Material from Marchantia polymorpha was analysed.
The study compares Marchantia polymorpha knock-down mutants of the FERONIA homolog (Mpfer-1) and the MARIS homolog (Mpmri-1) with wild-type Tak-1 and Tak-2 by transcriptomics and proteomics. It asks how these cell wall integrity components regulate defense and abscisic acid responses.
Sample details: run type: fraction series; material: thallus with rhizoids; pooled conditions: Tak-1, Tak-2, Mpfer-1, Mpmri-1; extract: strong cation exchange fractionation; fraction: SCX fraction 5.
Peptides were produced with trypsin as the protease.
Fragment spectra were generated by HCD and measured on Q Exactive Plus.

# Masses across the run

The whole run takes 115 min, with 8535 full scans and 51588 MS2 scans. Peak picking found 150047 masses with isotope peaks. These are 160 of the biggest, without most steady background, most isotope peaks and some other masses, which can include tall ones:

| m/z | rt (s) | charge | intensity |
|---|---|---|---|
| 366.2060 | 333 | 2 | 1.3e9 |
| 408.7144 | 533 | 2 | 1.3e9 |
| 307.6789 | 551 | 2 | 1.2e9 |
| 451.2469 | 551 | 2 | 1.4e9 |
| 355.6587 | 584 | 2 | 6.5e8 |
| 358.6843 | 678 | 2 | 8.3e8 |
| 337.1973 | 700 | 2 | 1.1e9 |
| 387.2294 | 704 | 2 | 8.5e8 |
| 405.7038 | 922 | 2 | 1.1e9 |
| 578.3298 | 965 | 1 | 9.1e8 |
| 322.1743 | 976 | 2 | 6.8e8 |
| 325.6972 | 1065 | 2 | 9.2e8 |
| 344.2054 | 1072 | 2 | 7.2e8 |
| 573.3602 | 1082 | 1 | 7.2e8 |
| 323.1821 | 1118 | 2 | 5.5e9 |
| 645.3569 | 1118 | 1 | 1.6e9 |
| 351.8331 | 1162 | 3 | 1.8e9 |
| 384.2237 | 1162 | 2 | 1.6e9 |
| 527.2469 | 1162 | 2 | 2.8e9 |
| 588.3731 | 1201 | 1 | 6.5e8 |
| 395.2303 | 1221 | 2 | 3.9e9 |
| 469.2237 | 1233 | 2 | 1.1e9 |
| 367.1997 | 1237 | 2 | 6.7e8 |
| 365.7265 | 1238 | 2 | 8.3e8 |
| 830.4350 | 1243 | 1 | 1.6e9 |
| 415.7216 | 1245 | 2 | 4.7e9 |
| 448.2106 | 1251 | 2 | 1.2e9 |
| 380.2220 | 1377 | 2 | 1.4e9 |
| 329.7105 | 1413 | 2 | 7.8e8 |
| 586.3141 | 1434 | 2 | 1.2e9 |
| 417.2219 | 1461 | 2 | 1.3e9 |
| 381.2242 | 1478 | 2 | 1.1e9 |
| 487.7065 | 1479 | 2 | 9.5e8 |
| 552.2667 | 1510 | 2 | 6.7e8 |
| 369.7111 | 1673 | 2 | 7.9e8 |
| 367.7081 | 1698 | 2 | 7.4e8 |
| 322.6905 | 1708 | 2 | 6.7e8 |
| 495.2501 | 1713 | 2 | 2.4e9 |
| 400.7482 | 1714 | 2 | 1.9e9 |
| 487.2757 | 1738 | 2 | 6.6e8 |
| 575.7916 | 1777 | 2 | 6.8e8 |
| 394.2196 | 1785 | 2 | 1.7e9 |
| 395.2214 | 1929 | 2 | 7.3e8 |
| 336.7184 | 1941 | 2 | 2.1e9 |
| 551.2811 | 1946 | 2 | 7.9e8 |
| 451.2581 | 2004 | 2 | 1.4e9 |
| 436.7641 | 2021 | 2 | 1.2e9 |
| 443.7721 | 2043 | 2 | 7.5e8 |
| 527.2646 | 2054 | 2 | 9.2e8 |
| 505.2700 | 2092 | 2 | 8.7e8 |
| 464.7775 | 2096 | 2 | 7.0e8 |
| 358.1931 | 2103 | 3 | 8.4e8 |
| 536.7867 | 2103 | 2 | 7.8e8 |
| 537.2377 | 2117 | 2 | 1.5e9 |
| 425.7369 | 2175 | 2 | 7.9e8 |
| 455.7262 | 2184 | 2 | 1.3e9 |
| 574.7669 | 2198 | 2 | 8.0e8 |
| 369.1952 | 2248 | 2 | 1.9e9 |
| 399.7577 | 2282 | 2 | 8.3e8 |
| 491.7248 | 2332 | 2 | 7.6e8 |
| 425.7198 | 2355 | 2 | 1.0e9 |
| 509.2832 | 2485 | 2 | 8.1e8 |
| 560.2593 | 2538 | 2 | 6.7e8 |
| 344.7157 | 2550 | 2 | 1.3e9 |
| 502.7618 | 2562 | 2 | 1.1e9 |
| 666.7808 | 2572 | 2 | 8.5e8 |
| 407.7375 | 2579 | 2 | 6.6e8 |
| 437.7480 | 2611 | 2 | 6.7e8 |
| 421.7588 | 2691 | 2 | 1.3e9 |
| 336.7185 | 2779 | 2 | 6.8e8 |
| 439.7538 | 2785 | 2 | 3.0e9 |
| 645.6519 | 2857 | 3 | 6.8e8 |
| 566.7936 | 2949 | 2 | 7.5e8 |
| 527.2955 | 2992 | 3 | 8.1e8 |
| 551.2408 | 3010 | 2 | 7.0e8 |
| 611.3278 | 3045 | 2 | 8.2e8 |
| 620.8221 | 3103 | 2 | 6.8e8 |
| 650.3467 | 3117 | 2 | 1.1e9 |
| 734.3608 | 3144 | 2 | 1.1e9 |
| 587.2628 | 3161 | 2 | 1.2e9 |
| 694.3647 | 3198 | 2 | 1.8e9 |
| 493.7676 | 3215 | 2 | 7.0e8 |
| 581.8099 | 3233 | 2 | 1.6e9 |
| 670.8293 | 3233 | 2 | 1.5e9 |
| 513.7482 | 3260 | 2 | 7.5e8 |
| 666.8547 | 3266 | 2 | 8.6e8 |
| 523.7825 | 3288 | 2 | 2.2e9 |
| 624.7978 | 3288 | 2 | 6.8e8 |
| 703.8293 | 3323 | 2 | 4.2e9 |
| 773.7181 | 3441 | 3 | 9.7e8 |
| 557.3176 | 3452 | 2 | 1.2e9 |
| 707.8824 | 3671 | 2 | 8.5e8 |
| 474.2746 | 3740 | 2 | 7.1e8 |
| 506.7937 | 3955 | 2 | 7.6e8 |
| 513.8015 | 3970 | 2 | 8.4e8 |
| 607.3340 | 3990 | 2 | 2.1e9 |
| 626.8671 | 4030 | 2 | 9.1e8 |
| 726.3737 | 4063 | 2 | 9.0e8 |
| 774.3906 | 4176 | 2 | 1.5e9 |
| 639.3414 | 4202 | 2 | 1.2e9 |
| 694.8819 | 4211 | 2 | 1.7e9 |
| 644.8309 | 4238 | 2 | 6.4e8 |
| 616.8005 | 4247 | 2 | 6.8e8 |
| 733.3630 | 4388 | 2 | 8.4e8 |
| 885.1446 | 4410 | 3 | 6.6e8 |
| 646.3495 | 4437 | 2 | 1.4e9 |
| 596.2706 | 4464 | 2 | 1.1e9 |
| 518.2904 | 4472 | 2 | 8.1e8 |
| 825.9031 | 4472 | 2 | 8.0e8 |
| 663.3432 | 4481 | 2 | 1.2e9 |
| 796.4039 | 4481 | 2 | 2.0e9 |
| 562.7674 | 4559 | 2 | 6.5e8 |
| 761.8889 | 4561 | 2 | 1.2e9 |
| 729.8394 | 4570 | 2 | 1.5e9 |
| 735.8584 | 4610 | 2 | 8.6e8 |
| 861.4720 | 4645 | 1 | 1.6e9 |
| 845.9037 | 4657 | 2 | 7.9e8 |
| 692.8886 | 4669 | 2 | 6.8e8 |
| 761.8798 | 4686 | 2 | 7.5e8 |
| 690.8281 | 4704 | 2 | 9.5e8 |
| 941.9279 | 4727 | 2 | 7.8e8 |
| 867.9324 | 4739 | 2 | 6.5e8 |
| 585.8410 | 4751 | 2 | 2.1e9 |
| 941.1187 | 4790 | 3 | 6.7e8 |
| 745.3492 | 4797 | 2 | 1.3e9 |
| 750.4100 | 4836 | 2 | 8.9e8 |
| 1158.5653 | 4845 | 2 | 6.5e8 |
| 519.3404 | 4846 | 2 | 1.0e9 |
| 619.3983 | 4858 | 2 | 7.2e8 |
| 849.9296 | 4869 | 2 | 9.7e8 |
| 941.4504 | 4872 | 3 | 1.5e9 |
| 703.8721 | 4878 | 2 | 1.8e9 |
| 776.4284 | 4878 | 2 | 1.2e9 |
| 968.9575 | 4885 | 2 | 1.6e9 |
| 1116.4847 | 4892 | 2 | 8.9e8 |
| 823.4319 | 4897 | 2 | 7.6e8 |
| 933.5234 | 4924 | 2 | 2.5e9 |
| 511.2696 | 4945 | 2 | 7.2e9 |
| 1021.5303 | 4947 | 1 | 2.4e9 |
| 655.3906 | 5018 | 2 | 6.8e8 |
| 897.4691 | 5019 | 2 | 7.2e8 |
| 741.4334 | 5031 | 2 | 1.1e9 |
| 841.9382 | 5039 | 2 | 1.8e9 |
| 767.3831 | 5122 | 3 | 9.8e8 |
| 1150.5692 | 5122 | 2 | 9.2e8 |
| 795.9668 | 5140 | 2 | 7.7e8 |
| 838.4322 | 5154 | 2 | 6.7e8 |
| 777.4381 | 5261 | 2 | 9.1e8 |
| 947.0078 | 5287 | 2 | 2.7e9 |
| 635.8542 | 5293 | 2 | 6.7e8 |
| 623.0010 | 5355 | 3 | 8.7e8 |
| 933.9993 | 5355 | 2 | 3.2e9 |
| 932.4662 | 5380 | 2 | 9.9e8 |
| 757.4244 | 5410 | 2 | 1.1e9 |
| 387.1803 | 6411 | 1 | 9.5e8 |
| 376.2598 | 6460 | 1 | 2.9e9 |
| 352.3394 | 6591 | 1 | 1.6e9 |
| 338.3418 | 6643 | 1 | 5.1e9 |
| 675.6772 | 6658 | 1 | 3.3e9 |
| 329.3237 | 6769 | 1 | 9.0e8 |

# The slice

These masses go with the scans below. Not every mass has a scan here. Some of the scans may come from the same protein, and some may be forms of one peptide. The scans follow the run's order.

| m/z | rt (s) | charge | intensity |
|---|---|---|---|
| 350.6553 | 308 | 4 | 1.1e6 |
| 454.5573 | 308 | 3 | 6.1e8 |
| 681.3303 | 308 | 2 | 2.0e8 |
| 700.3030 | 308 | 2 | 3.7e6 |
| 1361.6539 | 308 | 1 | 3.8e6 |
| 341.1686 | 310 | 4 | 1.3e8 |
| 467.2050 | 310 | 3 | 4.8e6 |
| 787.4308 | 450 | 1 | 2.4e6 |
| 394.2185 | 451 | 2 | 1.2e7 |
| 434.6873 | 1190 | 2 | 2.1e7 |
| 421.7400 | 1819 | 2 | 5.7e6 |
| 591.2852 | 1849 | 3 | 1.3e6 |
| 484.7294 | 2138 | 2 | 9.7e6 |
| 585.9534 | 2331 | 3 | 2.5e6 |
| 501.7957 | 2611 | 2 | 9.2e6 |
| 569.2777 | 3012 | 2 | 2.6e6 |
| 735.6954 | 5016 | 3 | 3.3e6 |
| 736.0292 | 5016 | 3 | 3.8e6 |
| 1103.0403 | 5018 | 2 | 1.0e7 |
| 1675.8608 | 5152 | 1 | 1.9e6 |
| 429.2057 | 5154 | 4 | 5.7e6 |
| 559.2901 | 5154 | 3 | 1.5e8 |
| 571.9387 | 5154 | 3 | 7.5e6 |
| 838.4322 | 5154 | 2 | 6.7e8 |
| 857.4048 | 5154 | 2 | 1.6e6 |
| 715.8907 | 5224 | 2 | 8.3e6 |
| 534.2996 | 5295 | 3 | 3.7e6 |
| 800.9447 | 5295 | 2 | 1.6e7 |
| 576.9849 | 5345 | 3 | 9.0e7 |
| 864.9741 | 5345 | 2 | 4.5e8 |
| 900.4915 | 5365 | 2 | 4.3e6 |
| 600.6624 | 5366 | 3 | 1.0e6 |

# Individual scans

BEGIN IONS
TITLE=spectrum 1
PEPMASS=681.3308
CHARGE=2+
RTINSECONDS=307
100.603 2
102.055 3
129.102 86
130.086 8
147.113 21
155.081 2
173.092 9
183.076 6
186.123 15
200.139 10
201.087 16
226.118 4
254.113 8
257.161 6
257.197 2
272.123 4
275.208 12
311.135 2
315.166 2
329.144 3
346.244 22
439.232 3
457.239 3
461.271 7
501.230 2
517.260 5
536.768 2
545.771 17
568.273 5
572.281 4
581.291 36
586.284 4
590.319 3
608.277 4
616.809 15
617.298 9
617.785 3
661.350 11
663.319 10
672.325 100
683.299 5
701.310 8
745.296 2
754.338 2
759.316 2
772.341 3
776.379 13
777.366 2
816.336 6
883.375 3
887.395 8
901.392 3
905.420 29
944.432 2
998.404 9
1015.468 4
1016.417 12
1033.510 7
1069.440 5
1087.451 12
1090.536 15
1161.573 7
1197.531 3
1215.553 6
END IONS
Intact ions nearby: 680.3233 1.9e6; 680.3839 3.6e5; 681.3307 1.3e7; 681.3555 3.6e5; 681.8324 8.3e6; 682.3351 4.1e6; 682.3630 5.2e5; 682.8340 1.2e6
Assigned peaks: 147.113 = y1; 275.208 = y2; 346.244 = y3; 461.271 = y4; 590.319 = y5; 661.350 = y6; 776.379 = y7; 905.420 = y8; 1033.510 = y9; 517.260 = y9++; 1090.536 = y10; 545.771 = y10++; 1161.573 = y11; 581.291 = y11++; 616.809 = y12++; 201.087 = b2; 272.123 = b3; 329.144 = b4; 457.239 = b5; 586.284 = b6; 701.310 = b7; 772.341 = b8; 901.392 = b9; 1016.417 = b10; 1087.451 = b11; 1215.553 = b12; 608.277 = b12++; 129.102 = y1-H2O; 130.086 = y1-NH3; 257.197 = y2-H2O; 536.768 = y10-H2O++; 572.281 = y11-H2O++; 183.076 = b2-H2O; 254.113 = b3-H2O; 311.135 = b4-H2O; 439.232 = b5-H2O; 568.273 = b6-H2O; 683.299 = b7-H2O; 754.338 = b8-H2O; 883.375 = b9-H2O; 998.404 = b10-H2O; 1069.440 = b11-H2O; 1197.531 = b12-H2O; 102.055 = a1; 173.092 = a2; 672.325 = precursor-H2O++; 186.123 = internal-GK; 200.139 = internal-AK; 257.161 = internal-AGK; 315.166 = internal-GKE
Possible sequences: {"EAAGKEDAEDAKK": "99%"}

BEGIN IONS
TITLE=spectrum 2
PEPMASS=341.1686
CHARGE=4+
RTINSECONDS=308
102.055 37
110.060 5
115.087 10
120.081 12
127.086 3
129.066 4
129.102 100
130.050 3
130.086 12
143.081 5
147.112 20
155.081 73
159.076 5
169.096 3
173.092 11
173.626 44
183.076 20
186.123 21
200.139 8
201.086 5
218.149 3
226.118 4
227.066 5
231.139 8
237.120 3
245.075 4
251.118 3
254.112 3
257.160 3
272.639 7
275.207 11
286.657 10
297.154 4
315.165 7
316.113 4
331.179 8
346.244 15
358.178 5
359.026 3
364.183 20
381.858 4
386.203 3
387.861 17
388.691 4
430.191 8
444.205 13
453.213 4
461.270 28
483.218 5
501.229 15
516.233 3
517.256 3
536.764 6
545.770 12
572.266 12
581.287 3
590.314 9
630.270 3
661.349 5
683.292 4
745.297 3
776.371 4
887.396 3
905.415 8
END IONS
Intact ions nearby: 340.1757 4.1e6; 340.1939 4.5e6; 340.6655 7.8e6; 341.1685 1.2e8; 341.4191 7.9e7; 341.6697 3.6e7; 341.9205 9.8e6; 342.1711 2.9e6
The same neutral mass as scan 1, at another charge and at about the same time. Shared peaks include scan 1's y4, y5, y6, y7, y8, y9++, y10++ and y11++.
Assigned peaks: 147.112 = y1; 275.207 = y2; 346.244 = y3; 173.626 = y3++; 461.270 = y4; 231.139 = y4++; 590.314 = y5; 661.349 = y6; 331.179 = y6++; 776.371 = y7; 388.691 = y7++; 905.415 = y8; 453.213 = y8++; 517.256 = y9++; 545.770 = y10++; 364.183 = y10+++; 581.287 = y11++; 387.861 = y11+++; 201.086 = b2; 129.102 = y1-H2O; 130.086 = y1-NH3; 286.657 = y5-H2O++; 444.205 = y8-H2O++; 536.764 = y10-H2O++; 183.076 = b2-H2O; 254.112 = b3-H2O; 683.292 = b7-H2O; 102.055 = a1; 173.092 = a2; 115.087 = internal-AA-CO; 129.066 = internal-AG; 143.081 = internal-AA; 186.123 = internal-GK; 200.139 = internal-AK; 227.066 = internal-ED-H2O; 245.075 = internal-ED; 257.160 = internal-AGK; 297.154 = internal-GKE-H2O; 315.165 = internal-GKE; 316.113 = internal-EDA; 386.203 = internal-AGKE; 430.191 = internal-GKED
Possible sequences: {"EAAGKEDAEDAKK": "99%"}

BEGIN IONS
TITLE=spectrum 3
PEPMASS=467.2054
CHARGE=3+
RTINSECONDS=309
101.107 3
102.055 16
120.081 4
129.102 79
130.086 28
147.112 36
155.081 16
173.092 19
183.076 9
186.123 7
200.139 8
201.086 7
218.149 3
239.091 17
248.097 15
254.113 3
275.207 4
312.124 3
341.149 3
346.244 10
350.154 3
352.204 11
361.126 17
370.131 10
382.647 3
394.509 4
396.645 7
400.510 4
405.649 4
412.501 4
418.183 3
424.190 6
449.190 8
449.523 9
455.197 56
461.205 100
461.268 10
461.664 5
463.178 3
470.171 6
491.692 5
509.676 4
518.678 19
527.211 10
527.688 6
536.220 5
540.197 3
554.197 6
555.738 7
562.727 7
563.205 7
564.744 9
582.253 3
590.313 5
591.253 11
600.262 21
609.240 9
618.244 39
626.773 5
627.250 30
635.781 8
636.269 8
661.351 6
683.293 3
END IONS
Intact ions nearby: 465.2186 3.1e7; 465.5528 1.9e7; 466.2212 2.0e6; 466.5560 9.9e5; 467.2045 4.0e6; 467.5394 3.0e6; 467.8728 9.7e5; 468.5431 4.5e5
Relative to scan 1, this peptide measures about 37.95 Da heavier. Recurring here: that scan's b2, y1, y2, y3, y4, y5 and y6. Shifted by that mass, divided by the ion's charge: scan 1's b12++ to 627.250, y10++ to 564.744, y11++ to 600.262, y12++ to 635.781.
Assigned peaks: 147.112 = y1; 275.207 = y2; 346.244 = y3; 461.268 = y4; 590.313 = y5; 661.351 = y6; 564.744 = y10++; 600.262 = y11++; 400.510 = y11+++; 635.781 = y12++; 424.190 = y12+++; 201.086 = b2; 370.131 = b7++; 405.649 = b8++; 470.171 = b9++; 527.688 = b10++; 563.205 = b11++; 627.250 = b12++; 129.102 = y1-H2O; 130.086 = y1-NH3; 463.178 = y8-H2O++; 555.738 = y10-H2O++; 591.253 = y11-H2O++; 626.773 = y12-H2O++; 183.076 = b2-H2O; 254.113 = b3-H2O; 361.126 = b7-H2O++; 396.645 = b8-H2O++; 518.678 = b10-H2O++; 554.197 = b11-H2O++; 618.244 = b12-H2O++; 102.055 = a1; 173.092 = a2; 461.205 = precursor-H2O+++; 186.123 = internal-GK; 200.139 = internal-AK; 101.107 = immonium K
Possible sequences: {"EAAGKEDAEDAKK and a calcium ion in place of two protons (+37.947 Da), position not fixed by the fragments": "90%"}

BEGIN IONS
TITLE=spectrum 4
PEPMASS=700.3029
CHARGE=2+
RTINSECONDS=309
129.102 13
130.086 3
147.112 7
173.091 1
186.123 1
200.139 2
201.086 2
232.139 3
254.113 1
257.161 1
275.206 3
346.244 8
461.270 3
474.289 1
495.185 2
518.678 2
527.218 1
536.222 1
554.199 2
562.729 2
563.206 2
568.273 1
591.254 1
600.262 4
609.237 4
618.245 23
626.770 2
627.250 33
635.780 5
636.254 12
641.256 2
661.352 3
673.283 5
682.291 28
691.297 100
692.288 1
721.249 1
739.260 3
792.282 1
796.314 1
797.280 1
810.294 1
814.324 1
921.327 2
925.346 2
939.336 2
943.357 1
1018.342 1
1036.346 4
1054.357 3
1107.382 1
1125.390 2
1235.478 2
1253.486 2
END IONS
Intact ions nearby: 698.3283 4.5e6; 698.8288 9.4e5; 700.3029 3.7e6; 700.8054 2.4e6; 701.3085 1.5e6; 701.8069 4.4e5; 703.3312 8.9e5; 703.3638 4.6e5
The same neutral mass as scan 3, at another charge and at about the same time. A modification may sit on another residue here, which would move the fragments between the two sites. Shared peaks include scan 3's b12++, y1, y2, y3, y4, y6, y11++ and y12++.
Assigned peaks: 147.112 = y1; 275.206 = y2; 346.244 = y3; 461.270 = y4; 661.352 = y6; 814.324 = y7; 943.357 = y8; 600.262 = y11++; 635.780 = y12++; 201.086 = b2; 739.260 = b7; 810.294 = b8; 939.336 = b9; 1054.357 = b10; 1125.390 = b11; 563.206 = b11++; 1253.486 = b12; 627.250 = b12++; 129.102 = y1-H2O; 130.086 = y1-NH3; 796.314 = y7-H2O; 925.346 = y8-H2O; 591.254 = y11-H2O++; 626.770 = y12-H2O++; 254.113 = b3-H2O; 568.273 = b6-H2O; 721.249 = b7-H2O; 792.282 = b8-H2O; 921.327 = b9-H2O; 1036.346 = b10-H2O; 518.678 = b10-H2O++; 1107.382 = b11-H2O; 554.199 = b11-H2O++; 1235.478 = b12-H2O; 618.245 = b12-H2O++; 173.091 = a2; 691.297 = precursor-H2O++; 186.123 = internal-GK; 200.139 = internal-AK; 257.161 = internal-AGK
Possible sequences: {"EAAGKEDAEDAKK plus a calcium ion in place of two protons (+37.947 Da), site not determined": "90%"}

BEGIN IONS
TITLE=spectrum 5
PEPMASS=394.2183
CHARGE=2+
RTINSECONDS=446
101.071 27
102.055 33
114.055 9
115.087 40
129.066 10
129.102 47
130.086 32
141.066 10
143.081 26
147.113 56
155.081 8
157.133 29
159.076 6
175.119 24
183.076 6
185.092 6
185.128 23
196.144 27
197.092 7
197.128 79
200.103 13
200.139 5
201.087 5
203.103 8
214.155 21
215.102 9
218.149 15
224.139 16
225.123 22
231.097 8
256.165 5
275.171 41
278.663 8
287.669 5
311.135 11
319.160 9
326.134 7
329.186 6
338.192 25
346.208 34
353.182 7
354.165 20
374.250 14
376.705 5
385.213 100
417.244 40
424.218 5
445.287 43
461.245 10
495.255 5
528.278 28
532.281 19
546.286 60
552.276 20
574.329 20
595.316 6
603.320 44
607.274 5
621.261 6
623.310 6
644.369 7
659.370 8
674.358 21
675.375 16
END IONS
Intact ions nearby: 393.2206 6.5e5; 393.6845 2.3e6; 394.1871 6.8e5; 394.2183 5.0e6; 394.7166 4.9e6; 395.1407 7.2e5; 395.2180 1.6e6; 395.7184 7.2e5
Assigned peaks: 147.113 = y1; 218.149 = y2; 275.171 = y3; 346.208 = y4; 417.244 = y5; 546.286 = y6; 659.370 = y7; 129.102 = y1-H2O; 130.086 = y1-NH3; 200.139 = y2-H2O; 528.278 = y6-H2O; 224.139 = b2-H2O; 225.123 = b2-NH3; 353.182 = b3-H2O; 354.165 = b3-NH3; 424.218 = b4-H2O; 495.255 = b5-H2O; 552.276 = b6-H2O; 623.310 = b7-H2O; 101.071 = a1; 214.155 = a2; 385.213 = precursor-H2O++; 115.087 = internal-AA-CO; 129.066 = internal-AG; 143.081 = internal-AA; 183.076 = internal-EA-H2O; 200.103 = internal-AAG; 201.087 = internal-EA; 102.055 = immonium E
Possible sequences: {"QLEAAGAK": "99%"}

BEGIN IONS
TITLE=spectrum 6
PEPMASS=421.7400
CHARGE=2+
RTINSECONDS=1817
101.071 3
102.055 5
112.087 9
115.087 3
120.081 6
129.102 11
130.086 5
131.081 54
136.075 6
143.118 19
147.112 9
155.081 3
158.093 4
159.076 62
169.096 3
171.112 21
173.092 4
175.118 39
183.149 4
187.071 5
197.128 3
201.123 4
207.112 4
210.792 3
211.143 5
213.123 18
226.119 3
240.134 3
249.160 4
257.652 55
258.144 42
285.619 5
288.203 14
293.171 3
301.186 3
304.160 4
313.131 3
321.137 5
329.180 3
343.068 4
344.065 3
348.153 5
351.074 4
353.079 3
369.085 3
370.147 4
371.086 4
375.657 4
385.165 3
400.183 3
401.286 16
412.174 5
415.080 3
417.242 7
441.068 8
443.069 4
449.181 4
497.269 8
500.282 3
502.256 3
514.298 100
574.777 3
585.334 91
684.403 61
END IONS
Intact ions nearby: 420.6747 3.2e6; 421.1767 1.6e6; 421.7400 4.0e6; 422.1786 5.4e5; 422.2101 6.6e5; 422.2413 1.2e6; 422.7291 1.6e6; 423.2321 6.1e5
Assigned peaks: 175.118 = y1; 304.160 = y2; 417.242 = y3; 514.298 = y4; 257.652 = y4++; 585.334 = y5; 293.171 = y5++; 684.403 = y6; 159.076 = b2; 258.144 = b3; 329.180 = b4; 158.093 = y1-NH3; 497.269 = y4-NH3; 240.134 = b3-H2O; 131.081 = a2; 301.186 = a4; 143.118 = internal-AV-CO; 169.096 = internal-AP; 171.112 = internal-AV; 183.149 = internal-PL-CO; 211.143 = internal-PL; 102.055 = immonium E; 112.087 = immonium R-NH3
Possible sequences: {"SAVAPLER": "99%"}

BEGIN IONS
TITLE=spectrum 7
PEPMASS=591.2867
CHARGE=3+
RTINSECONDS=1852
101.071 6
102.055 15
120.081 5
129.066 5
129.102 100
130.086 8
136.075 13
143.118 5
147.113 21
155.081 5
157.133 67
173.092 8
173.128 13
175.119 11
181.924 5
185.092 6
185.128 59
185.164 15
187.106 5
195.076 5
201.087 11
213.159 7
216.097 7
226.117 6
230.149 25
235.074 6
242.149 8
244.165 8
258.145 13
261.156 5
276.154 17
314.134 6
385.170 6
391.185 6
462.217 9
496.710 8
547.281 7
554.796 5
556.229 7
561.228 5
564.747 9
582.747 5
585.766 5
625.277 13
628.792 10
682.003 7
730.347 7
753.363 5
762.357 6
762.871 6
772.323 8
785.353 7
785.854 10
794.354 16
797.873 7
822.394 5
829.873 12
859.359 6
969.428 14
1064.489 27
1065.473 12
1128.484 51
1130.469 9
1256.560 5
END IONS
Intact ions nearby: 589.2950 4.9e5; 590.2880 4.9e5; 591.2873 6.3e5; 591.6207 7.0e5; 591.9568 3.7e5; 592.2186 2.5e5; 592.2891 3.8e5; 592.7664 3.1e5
Assigned peaks: 147.113 = y1; 276.154 = y2; 391.185 = y3; 462.217 = y4; 625.277 = y5; 772.323 = y6; 859.359 = y7; 1128.484 = y10; 564.747 = y10++; 1256.560 = y11; 628.792 = y11++; 794.354 = y14++; 829.873 = y15++; 185.128 = b2; 129.102 = y1-H2O; 130.086 = y1-NH3; 258.145 = y2-H2O; 1064.489 = y10-CH4SO; 556.229 = y10-NH3++; 762.357 = y14-CH4SO++; 785.353 = y14-H2O++; 785.854 = y14-NH3++; 157.133 = a2; 155.081 = internal-AT-H2O; 173.092 = internal-AT; 201.087 = internal-AE; 230.149 = internal-TK; 235.074 = internal-SM(ox); 102.055 = immonium E; 136.075 = immonium Y
Possible sequences: {"LAETTKPATSM(ox)YADEK": "99%"}

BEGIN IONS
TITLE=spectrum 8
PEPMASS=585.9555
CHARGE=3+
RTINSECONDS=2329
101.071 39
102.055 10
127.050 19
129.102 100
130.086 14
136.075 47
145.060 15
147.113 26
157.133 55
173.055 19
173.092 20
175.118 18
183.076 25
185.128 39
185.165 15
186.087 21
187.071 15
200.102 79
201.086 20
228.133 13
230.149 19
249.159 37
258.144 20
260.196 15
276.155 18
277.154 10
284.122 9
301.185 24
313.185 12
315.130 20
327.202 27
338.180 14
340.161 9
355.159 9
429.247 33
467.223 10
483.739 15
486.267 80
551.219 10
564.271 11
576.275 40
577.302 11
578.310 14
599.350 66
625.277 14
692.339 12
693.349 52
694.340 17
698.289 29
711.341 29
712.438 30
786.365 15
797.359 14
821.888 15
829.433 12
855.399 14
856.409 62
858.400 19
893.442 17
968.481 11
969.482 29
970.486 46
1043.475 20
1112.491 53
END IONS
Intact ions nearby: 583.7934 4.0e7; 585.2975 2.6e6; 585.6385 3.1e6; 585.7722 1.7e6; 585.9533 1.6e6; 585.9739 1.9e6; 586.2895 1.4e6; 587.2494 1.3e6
Against scan 7, the neutral mass is about 15.99 Da lighter. Shared peaks include that scan's b2, y1, y2 and y5. Shifted by that mass, divided by the ion's charge: scan 7's y10 to 1112.491, y14++ to 786.365, y15++ to 821.888.
Assigned peaks: 147.113 = y1; 276.155 = y2; 625.277 = y5; 1112.491 = y10; 786.365 = y14++; 821.888 = y15++; 185.128 = b2; 129.102 = y1-H2O; 130.086 = y1-NH3; 258.144 = y2-H2O; 157.133 = a2; 102.055 = immonium E; 136.075 = immonium Y
Possible sequences: {"LAETTKPATSMYADEK": "90%"}
Likely also present: GDSGLKDGQGQIIGPGQK (3+, m/z 585.64): 173.055 = b2; 429.247 = y4; 486.267 = y5; 599.350 = y6; 712.438 = y7; 1043.475 = b11

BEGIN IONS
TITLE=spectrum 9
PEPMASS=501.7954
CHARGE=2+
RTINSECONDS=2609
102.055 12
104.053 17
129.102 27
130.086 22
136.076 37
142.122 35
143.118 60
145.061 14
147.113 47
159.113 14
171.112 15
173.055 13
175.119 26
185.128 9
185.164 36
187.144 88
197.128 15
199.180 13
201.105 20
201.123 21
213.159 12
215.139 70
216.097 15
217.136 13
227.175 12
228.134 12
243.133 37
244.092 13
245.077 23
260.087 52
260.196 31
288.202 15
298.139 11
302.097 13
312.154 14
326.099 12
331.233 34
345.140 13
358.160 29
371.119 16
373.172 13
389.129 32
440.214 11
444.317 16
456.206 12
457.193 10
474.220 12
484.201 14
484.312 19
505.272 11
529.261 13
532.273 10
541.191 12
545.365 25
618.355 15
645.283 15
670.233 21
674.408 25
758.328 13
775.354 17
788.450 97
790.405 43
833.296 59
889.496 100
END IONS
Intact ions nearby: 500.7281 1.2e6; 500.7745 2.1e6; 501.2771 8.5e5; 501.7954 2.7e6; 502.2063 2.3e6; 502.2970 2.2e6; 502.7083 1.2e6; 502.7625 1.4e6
Assigned peaks: 147.113 = y1; 260.196 = y2; 331.233 = y3; 444.317 = y4; 545.365 = y5; 674.408 = y6; 788.450 = y7; 889.496 = y8; 215.139 = b2; 129.102 = y1-H2O; 130.086 = y1-NH3; 197.128 = b2-H2O; 312.154 = b3-NH3; 440.214 = b4-H2O; 187.144 = a2; 345.140 = internal-TNE; 102.055 = immonium E
Possible sequences: {"ITNETIALK": "99%"}

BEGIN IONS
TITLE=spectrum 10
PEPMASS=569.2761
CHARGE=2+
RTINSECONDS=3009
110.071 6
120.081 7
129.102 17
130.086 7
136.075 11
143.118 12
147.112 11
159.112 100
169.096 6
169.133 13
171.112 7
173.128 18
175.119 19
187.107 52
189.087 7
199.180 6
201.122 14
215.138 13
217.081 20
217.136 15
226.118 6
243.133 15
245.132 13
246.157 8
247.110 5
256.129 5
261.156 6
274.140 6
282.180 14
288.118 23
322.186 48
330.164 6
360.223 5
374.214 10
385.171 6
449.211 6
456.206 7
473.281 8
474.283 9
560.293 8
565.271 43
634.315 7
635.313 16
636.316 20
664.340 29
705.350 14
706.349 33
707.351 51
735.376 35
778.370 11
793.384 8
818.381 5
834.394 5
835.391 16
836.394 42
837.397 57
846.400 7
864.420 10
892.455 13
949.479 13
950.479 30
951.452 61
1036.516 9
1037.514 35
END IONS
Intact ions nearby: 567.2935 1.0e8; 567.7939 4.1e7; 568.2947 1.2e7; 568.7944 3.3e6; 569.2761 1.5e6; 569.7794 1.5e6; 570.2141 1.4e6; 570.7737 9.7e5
Assigned peaks: 175.119 = y1; 322.186 = y2; 565.271 = y5; 664.340 = y6; 735.376 = y7; 864.420 = y8; 951.452 = y9; 187.107 = b2; 274.140 = b3; 169.096 = b2-H2O; 256.129 = b3-H2O; 385.171 = b4-H2O; 456.206 = b5-H2O; 159.112 = a2; 288.118 = internal-SEA; 120.081 = immonium F
Possible sequences: {"SVSEAVGADFR": "90%"}

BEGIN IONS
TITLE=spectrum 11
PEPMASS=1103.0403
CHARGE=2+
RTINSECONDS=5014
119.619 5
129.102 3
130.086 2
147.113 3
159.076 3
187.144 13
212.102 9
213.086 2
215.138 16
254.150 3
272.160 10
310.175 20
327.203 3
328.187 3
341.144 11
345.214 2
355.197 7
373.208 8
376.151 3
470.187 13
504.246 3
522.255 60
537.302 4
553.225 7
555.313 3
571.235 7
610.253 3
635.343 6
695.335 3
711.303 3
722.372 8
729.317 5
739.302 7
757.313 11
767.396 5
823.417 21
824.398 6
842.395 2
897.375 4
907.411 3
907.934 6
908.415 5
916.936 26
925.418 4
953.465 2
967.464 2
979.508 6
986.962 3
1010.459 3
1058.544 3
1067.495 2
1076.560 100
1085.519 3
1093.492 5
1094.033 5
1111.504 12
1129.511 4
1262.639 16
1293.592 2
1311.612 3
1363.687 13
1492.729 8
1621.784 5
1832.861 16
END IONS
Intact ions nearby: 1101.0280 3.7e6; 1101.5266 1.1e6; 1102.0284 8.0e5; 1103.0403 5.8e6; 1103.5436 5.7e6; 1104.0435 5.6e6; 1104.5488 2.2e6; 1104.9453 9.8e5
Assigned peaks: 147.113 = y1; 310.175 = y2; 522.255 = y4; 635.343 = y5; 722.372 = y6; 823.417 = y7; 979.508 = y9; 1076.560 = y10; 1262.639 = y11; 1363.687 = y12; 1492.729 = y13; 1621.784 = y14; 1832.861 = y16; 916.936 = y16++; 967.464 = y17++; 215.138 = b2; 272.160 = b3; 373.208 = b4; 842.395 = b8; 1129.511 = b10; 129.102 = y1-H2O; 130.086 = y1-NH3; 504.246 = y4-H2O; 1058.544 = y10-H2O; 907.934 = y16-H2O++; 908.415 = y16-NH3++; 986.962 = y18-H2O++; 254.150 = b3-H2O; 355.197 = b4-H2O; 695.335 = b7-H2O; 925.418 = b9-H2O; 1111.504 = b10-H2O; 187.144 = a2; 345.214 = a4; 1094.033 = precursor-H2O++; 159.076 = internal-GT; 212.102 = internal-PN; 213.086 = internal-PD; 341.144 = internal-PNE; 376.151 = internal-PDY; 470.187 = internal-PNEE; 555.313 = internal-PGVTSL; 571.235 = internal-PNEET; 757.313 = internal-PNEETW
Possible sequences: {"TLGTPNEETWPGVTSLPDYK": "99%"}

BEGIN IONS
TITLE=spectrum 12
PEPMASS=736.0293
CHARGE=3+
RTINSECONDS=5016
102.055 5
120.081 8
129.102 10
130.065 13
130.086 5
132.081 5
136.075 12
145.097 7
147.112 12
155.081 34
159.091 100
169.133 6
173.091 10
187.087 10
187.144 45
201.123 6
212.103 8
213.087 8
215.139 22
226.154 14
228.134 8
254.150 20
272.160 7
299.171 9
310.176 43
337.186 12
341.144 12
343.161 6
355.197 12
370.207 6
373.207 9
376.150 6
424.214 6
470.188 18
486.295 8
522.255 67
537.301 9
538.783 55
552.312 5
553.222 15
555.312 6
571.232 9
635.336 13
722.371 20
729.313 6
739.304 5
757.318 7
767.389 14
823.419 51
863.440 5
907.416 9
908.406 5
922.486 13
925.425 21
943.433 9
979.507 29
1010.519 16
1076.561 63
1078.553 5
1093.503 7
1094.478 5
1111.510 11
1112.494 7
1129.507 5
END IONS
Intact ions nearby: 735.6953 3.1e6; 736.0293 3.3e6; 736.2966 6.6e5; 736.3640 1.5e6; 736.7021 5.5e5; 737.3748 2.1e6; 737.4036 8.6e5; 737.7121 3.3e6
Assigned peaks: 147.112 = y1; 310.176 = y2; 522.255 = y4; 635.336 = y5; 722.371 = y6; 823.419 = y7; 922.486 = y8; 979.507 = y9; 1076.561 = y10; 538.783 = y10++; 215.139 = b2; 272.160 = b3; 373.207 = b4; 943.433 = b9; 1129.507 = b10; 129.102 = y1-H2O; 130.086 = y1-NH3; 254.150 = b3-H2O; 355.197 = b4-H2O; 925.425 = b9-H2O; 1111.510 = b10-H2O; 1112.494 = b10-NH3; 187.144 = a2; 155.081 = internal-PG; 201.123 = internal-VT; 212.103 = internal-PN; 213.087 = internal-PD; 341.144 = internal-PNE; 376.150 = internal-PDY; 470.188 = internal-PNEE; 555.312 = internal-PGVTSL; 571.232 = internal-PNEET; 757.318 = internal-PNEETW; 102.055 = immonium E; 136.075 = immonium Y; 159.091 = immonium W
Possible sequences: {"TLGTPNEETWPGVTSLPDYK with an M+1 precursor": "99%"}

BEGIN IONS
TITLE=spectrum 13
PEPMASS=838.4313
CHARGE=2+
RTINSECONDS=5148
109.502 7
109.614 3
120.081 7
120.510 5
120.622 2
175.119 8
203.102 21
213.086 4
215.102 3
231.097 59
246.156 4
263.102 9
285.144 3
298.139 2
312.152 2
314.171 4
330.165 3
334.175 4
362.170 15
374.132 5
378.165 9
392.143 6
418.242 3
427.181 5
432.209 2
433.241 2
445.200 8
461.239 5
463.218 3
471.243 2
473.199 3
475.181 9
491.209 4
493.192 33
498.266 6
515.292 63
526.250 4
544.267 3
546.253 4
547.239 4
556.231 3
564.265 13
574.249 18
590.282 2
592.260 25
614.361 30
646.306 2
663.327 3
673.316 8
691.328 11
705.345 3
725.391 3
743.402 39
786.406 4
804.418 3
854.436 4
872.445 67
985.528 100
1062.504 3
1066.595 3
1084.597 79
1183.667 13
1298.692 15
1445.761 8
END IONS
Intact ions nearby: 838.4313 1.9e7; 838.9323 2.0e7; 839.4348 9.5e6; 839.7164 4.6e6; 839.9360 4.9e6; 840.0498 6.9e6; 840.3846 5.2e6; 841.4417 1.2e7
Assigned peaks: 175.119 = y1; 246.156 = y2; 418.242 = y4; 515.292 = y5; 614.361 = y6; 743.402 = y7; 872.445 = y8; 985.528 = y9; 1084.597 = y10; 1183.667 = y11; 1298.692 = y12; 1445.761 = y13; 231.097 = b2; 378.165 = b3; 493.192 = b4; 592.260 = b5; 691.328 = b6; 804.418 = b7; 1062.504 = b9; 498.266 = y5-NH3; 725.391 = y7-H2O; 854.436 = y8-H2O; 1066.595 = y10-H2O; 213.086 = b2-H2O; 475.181 = b4-H2O; 574.249 = b5-H2O; 673.316 = b6-H2O; 786.406 = b7-H2O; 203.102 = a2; 564.265 = a5; 215.102 = internal-DV; 263.102 = internal-FD; 314.171 = internal-DVV; 362.170 = internal-FDV; 374.132 = internal-EFD-H2O; 392.143 = internal-EFD; 461.239 = internal-FDVV; 471.243 = internal-VLEE; 491.209 = internal-EFDV; 120.081 = immonium F
Possible sequences: {"TEFDVVLEEVPTAAR": "99%"}

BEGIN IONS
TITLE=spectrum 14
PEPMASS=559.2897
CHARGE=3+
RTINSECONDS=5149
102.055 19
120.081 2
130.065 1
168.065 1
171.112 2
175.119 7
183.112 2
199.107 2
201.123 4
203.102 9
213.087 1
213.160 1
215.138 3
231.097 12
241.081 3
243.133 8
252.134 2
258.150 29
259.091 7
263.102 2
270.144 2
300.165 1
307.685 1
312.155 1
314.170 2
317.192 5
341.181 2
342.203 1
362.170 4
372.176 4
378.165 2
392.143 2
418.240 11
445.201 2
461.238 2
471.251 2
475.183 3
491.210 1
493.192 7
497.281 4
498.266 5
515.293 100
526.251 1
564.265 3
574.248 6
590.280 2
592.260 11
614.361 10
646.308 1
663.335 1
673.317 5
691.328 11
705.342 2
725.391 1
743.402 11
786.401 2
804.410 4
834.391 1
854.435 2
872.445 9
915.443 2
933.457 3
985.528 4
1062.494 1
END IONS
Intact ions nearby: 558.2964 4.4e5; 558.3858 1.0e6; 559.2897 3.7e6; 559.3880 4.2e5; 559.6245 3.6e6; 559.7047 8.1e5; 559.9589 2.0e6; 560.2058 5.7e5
The same neutral mass as scan 13, in a different charge state and at about the same time. Recurring here: scan 13's b9, y1, y4, y5, y6, y7, y8 and y9.
Assigned peaks: 175.119 = y1; 317.192 = y3; 418.240 = y4; 515.293 = y5; 258.150 = y5++; 614.361 = y6; 307.685 = y6++; 743.402 = y7; 872.445 = y8; 985.528 = y9; 231.097 = b2; 378.165 = b3; 493.192 = b4; 592.260 = b5; 691.328 = b6; 804.410 = b7; 933.457 = b8; 1062.494 = b9; 300.165 = y3-NH3; 497.281 = y5-H2O; 498.266 = y5-NH3; 725.391 = y7-H2O; 854.435 = y8-H2O; 213.087 = b2-H2O; 475.183 = b4-H2O; 574.248 = b5-H2O; 673.317 = b6-H2O; 786.401 = b7-H2O; 915.443 = b8-H2O; 203.102 = a2; 564.265 = a5; 663.335 = a6; 171.112 = internal-PT-CO; 199.107 = internal-PT; 213.160 = internal-VL; 215.138 = internal-LE-CO; 241.081 = internal-EE-H2O; 243.133 = internal-LE; 252.134 = internal-PTA-H2O; 259.091 = internal-EE; 263.102 = internal-FD; 270.144 = internal-PTA; 314.170 = internal-DVV; 341.181 = internal-PTAA; 342.203 = internal-VLE; 362.170 = internal-FDV; 372.176 = internal-LEE; 392.143 = internal-EFD; 461.238 = internal-FDVV; 491.210 = internal-EFDV; 102.055 = immonium E; 120.081 = immonium F
Possible sequences: {"TEFDVVLEEVPTAAR": "99%"}

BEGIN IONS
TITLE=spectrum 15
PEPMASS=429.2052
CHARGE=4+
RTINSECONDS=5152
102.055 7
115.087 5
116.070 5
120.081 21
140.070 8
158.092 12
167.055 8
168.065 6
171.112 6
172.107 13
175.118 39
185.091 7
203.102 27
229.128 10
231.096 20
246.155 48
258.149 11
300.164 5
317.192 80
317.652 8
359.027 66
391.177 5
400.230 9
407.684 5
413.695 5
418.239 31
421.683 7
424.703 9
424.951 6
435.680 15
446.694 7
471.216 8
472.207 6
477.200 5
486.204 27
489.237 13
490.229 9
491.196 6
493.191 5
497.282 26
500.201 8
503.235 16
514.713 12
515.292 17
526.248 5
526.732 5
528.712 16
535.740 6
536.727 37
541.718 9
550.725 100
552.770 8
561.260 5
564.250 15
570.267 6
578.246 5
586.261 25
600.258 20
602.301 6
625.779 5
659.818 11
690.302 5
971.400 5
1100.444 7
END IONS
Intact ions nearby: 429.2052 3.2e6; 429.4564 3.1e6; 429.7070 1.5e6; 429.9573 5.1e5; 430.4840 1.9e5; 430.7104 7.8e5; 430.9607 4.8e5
Compared with scan 13, the neutral mass is about 37.94 Da heavier. Shared peaks include scan 13's b2, b4, y1, y2, y4 and y5. Shifted by that mass: scan 13's b9 to 1100.444.
Assigned peaks: 175.118 = y1; 246.155 = y2; 317.192 = y3; 418.239 = y4; 515.292 = y5; 258.149 = y5++; 231.096 = b2; 493.191 = b4; 971.400 = b8; 1100.444 = b9; 158.092 = y1-NH3; 229.128 = y2-NH3; 300.164 = y3-NH3; 400.230 = y4-H2O; 497.282 = y5-H2O; 446.694 = y8-H2O++; 503.235 = y9-H2O++; 552.770 = y10-H2O++; 602.301 = y11-H2O++; 659.818 = y12-H2O++; 203.102 = a2; 424.703 = precursor-H2O++++; 424.951 = precursor-NH3++++; 102.055 = immonium E; 120.081 = immonium F
Possible sequences: {"TEFDVVLEEVPTAAR, carrying a calcium ion in place of two protons (+37.947 Da) at an undetermined site": "90%"}

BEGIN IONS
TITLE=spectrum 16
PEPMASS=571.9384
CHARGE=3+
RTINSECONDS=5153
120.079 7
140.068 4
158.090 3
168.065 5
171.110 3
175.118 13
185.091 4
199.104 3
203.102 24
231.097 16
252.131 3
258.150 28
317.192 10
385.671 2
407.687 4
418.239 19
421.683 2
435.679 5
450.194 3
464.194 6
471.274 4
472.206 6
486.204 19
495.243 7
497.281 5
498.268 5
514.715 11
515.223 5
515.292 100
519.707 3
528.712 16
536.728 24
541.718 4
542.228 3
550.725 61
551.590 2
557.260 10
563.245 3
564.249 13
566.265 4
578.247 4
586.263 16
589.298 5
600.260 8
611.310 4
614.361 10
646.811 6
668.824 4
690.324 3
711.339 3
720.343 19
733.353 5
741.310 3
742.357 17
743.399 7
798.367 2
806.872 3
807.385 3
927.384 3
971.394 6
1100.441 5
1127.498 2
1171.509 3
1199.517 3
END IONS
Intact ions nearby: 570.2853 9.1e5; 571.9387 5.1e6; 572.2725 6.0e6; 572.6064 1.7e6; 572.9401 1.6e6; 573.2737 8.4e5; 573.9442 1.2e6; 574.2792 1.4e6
The same neutral mass as scan 15, at another charge and at about the same time. Shared peaks include that scan's b2, b8, b9, y1, y3, y4, y5 and y5++.
Assigned peaks: 175.118 = y1; 317.192 = y3; 418.239 = y4; 515.292 = y5; 258.150 = y5++; 614.361 = y6; 743.399 = y7; 611.310 = y11++; 668.824 = y12++; 742.357 = y13++; 495.243 = y13+++; 806.872 = y14++; 231.097 = b2; 971.394 = b8; 1100.441 = b9; 1199.517 = b10; 158.090 = y1-NH3; 497.281 = y5-H2O; 498.268 = y5-NH3; 733.353 = y13-H2O++; 798.367 = y14-NH3++; 203.102 = a2; 1171.509 = a10; 566.265 = precursor-NH3+++; 120.079 = immonium F
Possible sequences: {"TEFDVVLEEVPTAAR, carrying a calcium ion in place of two protons (+37.947 Da) at an undetermined site": "90%"}

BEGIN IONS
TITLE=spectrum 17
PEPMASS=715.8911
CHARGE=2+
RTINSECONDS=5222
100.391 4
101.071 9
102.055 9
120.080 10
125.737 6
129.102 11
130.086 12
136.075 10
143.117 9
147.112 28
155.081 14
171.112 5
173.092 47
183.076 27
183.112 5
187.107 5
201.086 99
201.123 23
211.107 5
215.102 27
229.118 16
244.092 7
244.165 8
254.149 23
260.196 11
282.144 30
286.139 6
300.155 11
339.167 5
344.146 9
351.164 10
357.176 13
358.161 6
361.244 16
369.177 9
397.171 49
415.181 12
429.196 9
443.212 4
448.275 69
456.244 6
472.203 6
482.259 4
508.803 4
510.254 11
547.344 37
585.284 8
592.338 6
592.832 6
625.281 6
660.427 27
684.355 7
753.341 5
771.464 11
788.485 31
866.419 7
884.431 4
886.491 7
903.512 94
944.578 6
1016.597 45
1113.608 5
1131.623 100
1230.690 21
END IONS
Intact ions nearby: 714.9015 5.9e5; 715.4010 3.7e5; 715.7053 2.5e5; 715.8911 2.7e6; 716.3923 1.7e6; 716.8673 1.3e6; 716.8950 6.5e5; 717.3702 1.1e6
Assigned peaks: 147.112 = y1; 260.196 = y2; 361.244 = y3; 448.275 = y4; 547.344 = y5; 660.427 = y6; 788.485 = y7; 903.512 = y8; 1016.597 = y9; 508.803 = y9++; 1131.623 = y10; 1230.690 = y11; 201.086 = b2; 300.155 = b3; 415.181 = b4; 884.431 = b8; 129.102 = y1-H2O; 130.086 = y1-NH3; 771.464 = y7-NH3; 886.491 = y8-NH3; 1113.608 = y10-H2O; 183.076 = b2-H2O; 282.144 = b3-H2O; 397.171 = b4-H2O; 510.254 = b5-H2O; 625.281 = b6-H2O; 753.341 = b7-H2O; 866.419 = b8-H2O; 102.055 = a1; 173.092 = a2; 143.117 = internal-AV-CO; 171.112 = internal-AV; 187.107 = internal-VS; 201.123 = internal-DL-CO; 215.102 = internal-VD; 229.118 = internal-DL; 244.092 = internal-DQ; 286.139 = internal-AVD; 344.146 = internal-DLD; 357.176 = internal-LDQ; 443.212 = internal-VDLD; 456.244 = internal-DQLV; 472.203 = internal-DLDQ; 101.071 = immonium Q
Possible sequences: {"EAVDLDQLVSTIK": "99%"}

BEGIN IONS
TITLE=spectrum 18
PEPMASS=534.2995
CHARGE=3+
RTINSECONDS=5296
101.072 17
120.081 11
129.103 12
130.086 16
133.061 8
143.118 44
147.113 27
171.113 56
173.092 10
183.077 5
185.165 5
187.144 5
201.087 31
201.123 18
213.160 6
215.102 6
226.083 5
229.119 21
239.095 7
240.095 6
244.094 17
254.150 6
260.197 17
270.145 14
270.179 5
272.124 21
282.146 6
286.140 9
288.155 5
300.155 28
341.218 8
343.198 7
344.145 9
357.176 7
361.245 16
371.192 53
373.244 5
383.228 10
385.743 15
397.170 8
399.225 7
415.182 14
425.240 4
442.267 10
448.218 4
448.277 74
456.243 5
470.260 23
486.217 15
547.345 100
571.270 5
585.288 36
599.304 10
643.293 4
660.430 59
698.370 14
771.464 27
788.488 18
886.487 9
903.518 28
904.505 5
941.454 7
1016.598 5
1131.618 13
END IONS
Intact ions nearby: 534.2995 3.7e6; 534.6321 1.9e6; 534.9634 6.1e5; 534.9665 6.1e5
Against scan 17, this peptide measures about 170.11 Da heavier. The peaks in common include scan 17's y3, y4, y5, y6, y7, y8, y9 and y10. Shifted by that mass: that scan's b2 to 371.192 (b4 here), b3 to 470.260 (b5 here), b4 to 585.288 (b6 here).
Assigned peaks: 147.113 = y1; 260.197 = y2; 361.245 = y3; 448.277 = y4; 547.345 = y5; 660.430 = y6; 788.488 = y7; 903.518 = y8; 1016.598 = y9; 1131.618 = y10; 171.113 = b2; 300.155 = b3; 371.192 = b4; 470.260 = b5; 585.288 = b6; 698.370 = b7; 941.454 = b9; 129.103 = y1-H2O; 130.086 = y1-NH3; 771.464 = y7-NH3; 385.743 = y7-H2O++; 886.487 = y8-NH3; 282.146 = b3-H2O; 143.118 = a2; 343.198 = a4; 442.267 = a5; 173.092 = internal-AE-CO; 183.077 = internal-AE-H2O; 185.165 = internal-LV-CO; 201.087 = internal-AE; 201.123 = internal-DL-CO; 213.160 = internal-LV; 215.102 = internal-VD; 229.119 = internal-DL; 244.094 = internal-DQ; 270.145 = internal-VST-H2O; 272.124 = internal-AEA; 286.140 = internal-AVD; 288.155 = internal-VST; 341.218 = internal-QLV; 344.145 = internal-DLD; 357.176 = internal-LDQ; 399.225 = internal-AVDL; 415.182 = internal-EAVD; 456.243 = internal-DQLV; 101.072 = immonium Q
Possible sequences: {"VAEAVDLDQLVSTIK": "99%"}

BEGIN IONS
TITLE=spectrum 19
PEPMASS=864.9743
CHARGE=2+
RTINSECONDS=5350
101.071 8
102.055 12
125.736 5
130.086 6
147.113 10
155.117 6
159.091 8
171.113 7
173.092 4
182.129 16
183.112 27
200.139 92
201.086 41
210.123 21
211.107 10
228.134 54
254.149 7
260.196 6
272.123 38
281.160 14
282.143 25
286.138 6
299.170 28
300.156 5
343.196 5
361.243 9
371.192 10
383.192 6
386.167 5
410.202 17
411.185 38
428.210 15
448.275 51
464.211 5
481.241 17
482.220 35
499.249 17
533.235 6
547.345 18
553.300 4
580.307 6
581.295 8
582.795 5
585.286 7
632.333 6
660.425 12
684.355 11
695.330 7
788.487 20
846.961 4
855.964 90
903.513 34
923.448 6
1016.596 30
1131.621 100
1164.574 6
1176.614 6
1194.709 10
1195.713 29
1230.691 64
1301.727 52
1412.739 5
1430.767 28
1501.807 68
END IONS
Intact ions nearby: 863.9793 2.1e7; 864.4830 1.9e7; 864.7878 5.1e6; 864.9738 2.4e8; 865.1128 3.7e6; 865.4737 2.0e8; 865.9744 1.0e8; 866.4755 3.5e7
Relative to scan 18, this peptide measures about 128.06 Da heavier. Recurring here: that scan's y3, y4, y5, y6, y7, y8, y9 and y10. Moved by the same mass: scan 18's b2 to 299.170 (b3 here), b3 to 428.210 (b4 here), b4 to 499.249 (b5 here).
Assigned peaks: 147.113 = y1; 260.196 = y2; 361.243 = y3; 448.275 = y4; 547.345 = y5; 660.425 = y6; 788.487 = y7; 903.513 = y8; 1016.596 = y9; 1131.621 = y10; 1230.691 = y11; 1301.727 = y12; 1430.767 = y13; 1501.807 = y14; 228.134 = b2; 299.170 = b3; 428.210 = b4; 499.249 = b5; 130.086 = y1-NH3; 210.123 = b2-H2O; 211.107 = b2-NH3; 281.160 = b3-H2O; 282.143 = b3-NH3; 410.202 = b4-H2O; 411.185 = b4-NH3; 481.241 = b5-H2O; 482.220 = b5-NH3; 580.307 = b6-H2O; 581.295 = b6-NH3; 695.330 = b7-H2O; 923.448 = b9-H2O; 101.071 = a1; 200.139 = a2; 855.964 = precursor-H2O++; 171.113 = internal-VA; 173.092 = internal-AE-CO; 201.086 = internal-AE; 272.123 = internal-AEA; 286.138 = internal-AVD; 300.156 = internal-VAE; 371.192 = internal-VAEA; 102.055 = immonium E
Possible sequences: {"QVAEAVDLDQLVSTIK": "99%"}

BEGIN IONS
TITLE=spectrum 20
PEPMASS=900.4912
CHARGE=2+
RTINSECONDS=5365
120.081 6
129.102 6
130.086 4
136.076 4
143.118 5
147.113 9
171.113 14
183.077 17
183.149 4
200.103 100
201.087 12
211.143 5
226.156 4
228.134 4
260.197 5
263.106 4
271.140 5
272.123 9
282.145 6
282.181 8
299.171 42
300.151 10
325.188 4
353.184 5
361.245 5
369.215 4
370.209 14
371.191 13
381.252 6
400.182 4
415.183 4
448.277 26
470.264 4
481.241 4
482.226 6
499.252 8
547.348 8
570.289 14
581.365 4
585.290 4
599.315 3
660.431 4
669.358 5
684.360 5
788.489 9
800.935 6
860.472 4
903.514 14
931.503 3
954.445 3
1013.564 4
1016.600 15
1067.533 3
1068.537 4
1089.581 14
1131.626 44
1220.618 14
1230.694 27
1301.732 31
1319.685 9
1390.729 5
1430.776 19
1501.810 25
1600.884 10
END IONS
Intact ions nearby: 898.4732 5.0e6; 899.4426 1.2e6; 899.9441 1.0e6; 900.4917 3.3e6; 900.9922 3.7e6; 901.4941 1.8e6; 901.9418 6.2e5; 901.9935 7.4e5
Relative to scan 19, the neutral mass is about 71.03 Da heavier. Recurring here: scan 19's y7, y8, y9, y10, y11, y12, y13 and y14. Moved by the same mass: scan 19's b2 to 299.171 (b3 here), b3 to 370.209 (b4 here), b4 to 499.252 (b5 here), b5 to 570.289 (b6 here).
Assigned peaks: 147.113 = y1; 260.197 = y2; 361.245 = y3; 448.277 = y4; 547.348 = y5; 660.431 = y6; 788.489 = y7; 903.514 = y8; 1016.600 = y9; 1131.626 = y10; 1230.694 = y11; 1301.732 = y12; 1430.776 = y13; 1501.810 = y14; 1600.884 = y15; 200.103 = b2; 299.171 = b3; 370.209 = b4; 499.252 = b5; 570.289 = b6; 669.358 = b7; 129.102 = y1-H2O; 130.086 = y1-NH3; 183.077 = b2-NH3; 282.145 = b3-NH3; 353.184 = b4-NH3; 481.241 = b5-H2O; 482.226 = b5-NH3; 143.118 = internal-VA-CO; 171.113 = internal-VA; 201.087 = internal-AE; 228.134 = internal-QV; 272.123 = internal-AEA; 371.191 = internal-VAEA; 415.183 = internal-EAVD; 470.264 = internal-LDQL
Possible sequences: {"AQVAEAVDLDQLVSTIK": "99%"}

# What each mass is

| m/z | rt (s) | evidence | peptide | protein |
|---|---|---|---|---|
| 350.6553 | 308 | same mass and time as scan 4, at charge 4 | EAAGKEDAEDAKK plus a calcium ion in place of two protons (+37.947 Da), site not determined | Ribosomal protein L7/L12 C-terminal domain-containing protein (A0A176VU76) |
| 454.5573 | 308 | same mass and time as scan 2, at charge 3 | EAAGKEDAEDAKK | Ribosomal protein L7/L12 C-terminal domain-containing protein (A0A176VU76) |
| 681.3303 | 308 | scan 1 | EAAGKEDAEDAKK | Ribosomal protein L7/L12 C-terminal domain-containing protein (A0A176VU76) |
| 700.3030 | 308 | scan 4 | EAAGKEDAEDAKK plus a calcium ion in place of two protons (+37.947 Da), site not determined | Ribosomal protein L7/L12 C-terminal domain-containing protein (A0A176VU76) |
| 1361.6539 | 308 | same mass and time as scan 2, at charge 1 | EAAGKEDAEDAKK | Ribosomal protein L7/L12 C-terminal domain-containing protein (A0A176VU76) |
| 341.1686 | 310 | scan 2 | EAAGKEDAEDAKK | Ribosomal protein L7/L12 C-terminal domain-containing protein (A0A176VU76) |
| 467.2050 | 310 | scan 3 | EAAGKEDAEDAKK plus a calcium ion in place of two protons (+37.947 Da), site not determined | Ribosomal protein L7/L12 C-terminal domain-containing protein (A0A176VU76) |
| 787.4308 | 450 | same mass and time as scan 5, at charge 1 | QLEAAGAK | Ribosomal protein L7/L12 C-terminal domain-containing protein (A0A176VU76) |
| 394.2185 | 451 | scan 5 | QLEAAGAK | Ribosomal protein L7/L12 C-terminal domain-containing protein (A0A176VU76) |
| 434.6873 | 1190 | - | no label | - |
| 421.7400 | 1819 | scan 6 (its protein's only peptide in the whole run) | SAVAPLER | Mitochondrial adenine nucleotide transporter ADNT1 (A0A176W406) (rests on one peptide) |
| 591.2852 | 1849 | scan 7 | LAETTKPATSM(ox)YADEK | Dihydroorotate dehydrogenase (quinone), mitochondrial (A0A176WFY0) |
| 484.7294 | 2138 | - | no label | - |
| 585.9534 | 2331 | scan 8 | LAETTKPATSMYADEK | Dihydroorotate dehydrogenase (quinone), mitochondrial (A0A176WFY0) |
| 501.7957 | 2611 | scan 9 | ITNETIALK | cyclin-dependent kinase (A0A2R6X7P1) |
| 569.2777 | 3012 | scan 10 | SVSEAVGADFR | Dihydroorotate dehydrogenase (quinone), mitochondrial (A0A176WFY0) |
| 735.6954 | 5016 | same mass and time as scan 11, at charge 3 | TLGTPNEETWPGVTSLPDYK | cyclin-dependent kinase (A0A2R6X7P1) |
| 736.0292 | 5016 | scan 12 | TLGTPNEETWPGVTSLPDYK with an M+1 precursor | cyclin-dependent kinase (A0A2R6X7P1) |
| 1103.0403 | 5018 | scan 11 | TLGTPNEETWPGVTSLPDYK | cyclin-dependent kinase (A0A2R6X7P1) |
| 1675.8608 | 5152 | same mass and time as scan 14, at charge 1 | TEFDVVLEEVPTAAR | Ribosomal protein L7/L12 C-terminal domain-containing protein (A0A176VU76) |
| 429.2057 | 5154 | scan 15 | TEFDVVLEEVPTAAR, carrying a calcium ion in place of two protons (+37.947 Da) at an undetermined site | Ribosomal protein L7/L12 C-terminal domain-containing protein (A0A176VU76) |
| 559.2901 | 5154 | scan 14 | TEFDVVLEEVPTAAR | Ribosomal protein L7/L12 C-terminal domain-containing protein (A0A176VU76) |
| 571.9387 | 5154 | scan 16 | TEFDVVLEEVPTAAR, carrying a calcium ion in place of two protons (+37.947 Da) at an undetermined site | Ribosomal protein L7/L12 C-terminal domain-containing protein (A0A176VU76) |
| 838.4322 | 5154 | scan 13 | TEFDVVLEEVPTAAR | Ribosomal protein L7/L12 C-terminal domain-containing protein (A0A176VU76) |
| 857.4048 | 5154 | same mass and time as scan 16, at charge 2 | TEFDVVLEEVPTAAR with a calcium ion in place of two protons (+37.947 Da); the site is not settled | Ribosomal protein L7/L12 C-terminal domain-containing protein (A0A176VU76) |
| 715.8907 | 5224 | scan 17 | EAVDLDQLVSTIK | Ribosomal protein L7/L12 C-terminal domain-containing protein (A0A176VU76) |
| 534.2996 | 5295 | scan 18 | VAEAVDLDQLVSTIK | Ribosomal protein L7/L12 C-terminal domain-containing protein (A0A176VU76) |
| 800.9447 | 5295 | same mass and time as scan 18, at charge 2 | VAEAVDLDQLVSTIK | Ribosomal protein L7/L12 C-terminal domain-containing protein (A0A176VU76) |
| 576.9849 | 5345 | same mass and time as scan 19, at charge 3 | QVAEAVDLDQLVSTIK | Ribosomal protein L7/L12 C-terminal domain-containing protein (A0A176VU76) |
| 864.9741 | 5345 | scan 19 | QVAEAVDLDQLVSTIK | Ribosomal protein L7/L12 C-terminal domain-containing protein (A0A176VU76) |
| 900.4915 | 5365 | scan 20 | AQVAEAVDLDQLVSTIK | Ribosomal protein L7/L12 C-terminal domain-containing protein (A0A176VU76) |
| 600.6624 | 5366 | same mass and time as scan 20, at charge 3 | AQVAEAVDLDQLVSTIK | Ribosomal protein L7/L12 C-terminal domain-containing protein (A0A176VU76) |

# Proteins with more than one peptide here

- Scans 1, 2, 3, 4, 5, 13, 14, 15, 16, 17, 18, 19 and 20: 7 peptides of Ribosomal protein L7/L12 C-terminal domain-containing protein (AXG93_1217s1330, A0A176VU76). These scans cover residues 61-77, 124-138 and 169-189 of its 221 residues.
- Scans 7, 8 and 10: 2 peptides of Dihydroorotate dehydrogenase (quinone), mitochondrial (AXG93_2278s1050, A0A176WFY0). These scans cover residues 223-238 and 459-469 of its 469 residues.
- Scans 9, 11 and 12: 2 peptides of cyclin-dependent kinase (MARPO_0031s0083, A0A2R6X7P1). These scans cover residues 25-33 and 219-238 of its 294 residues.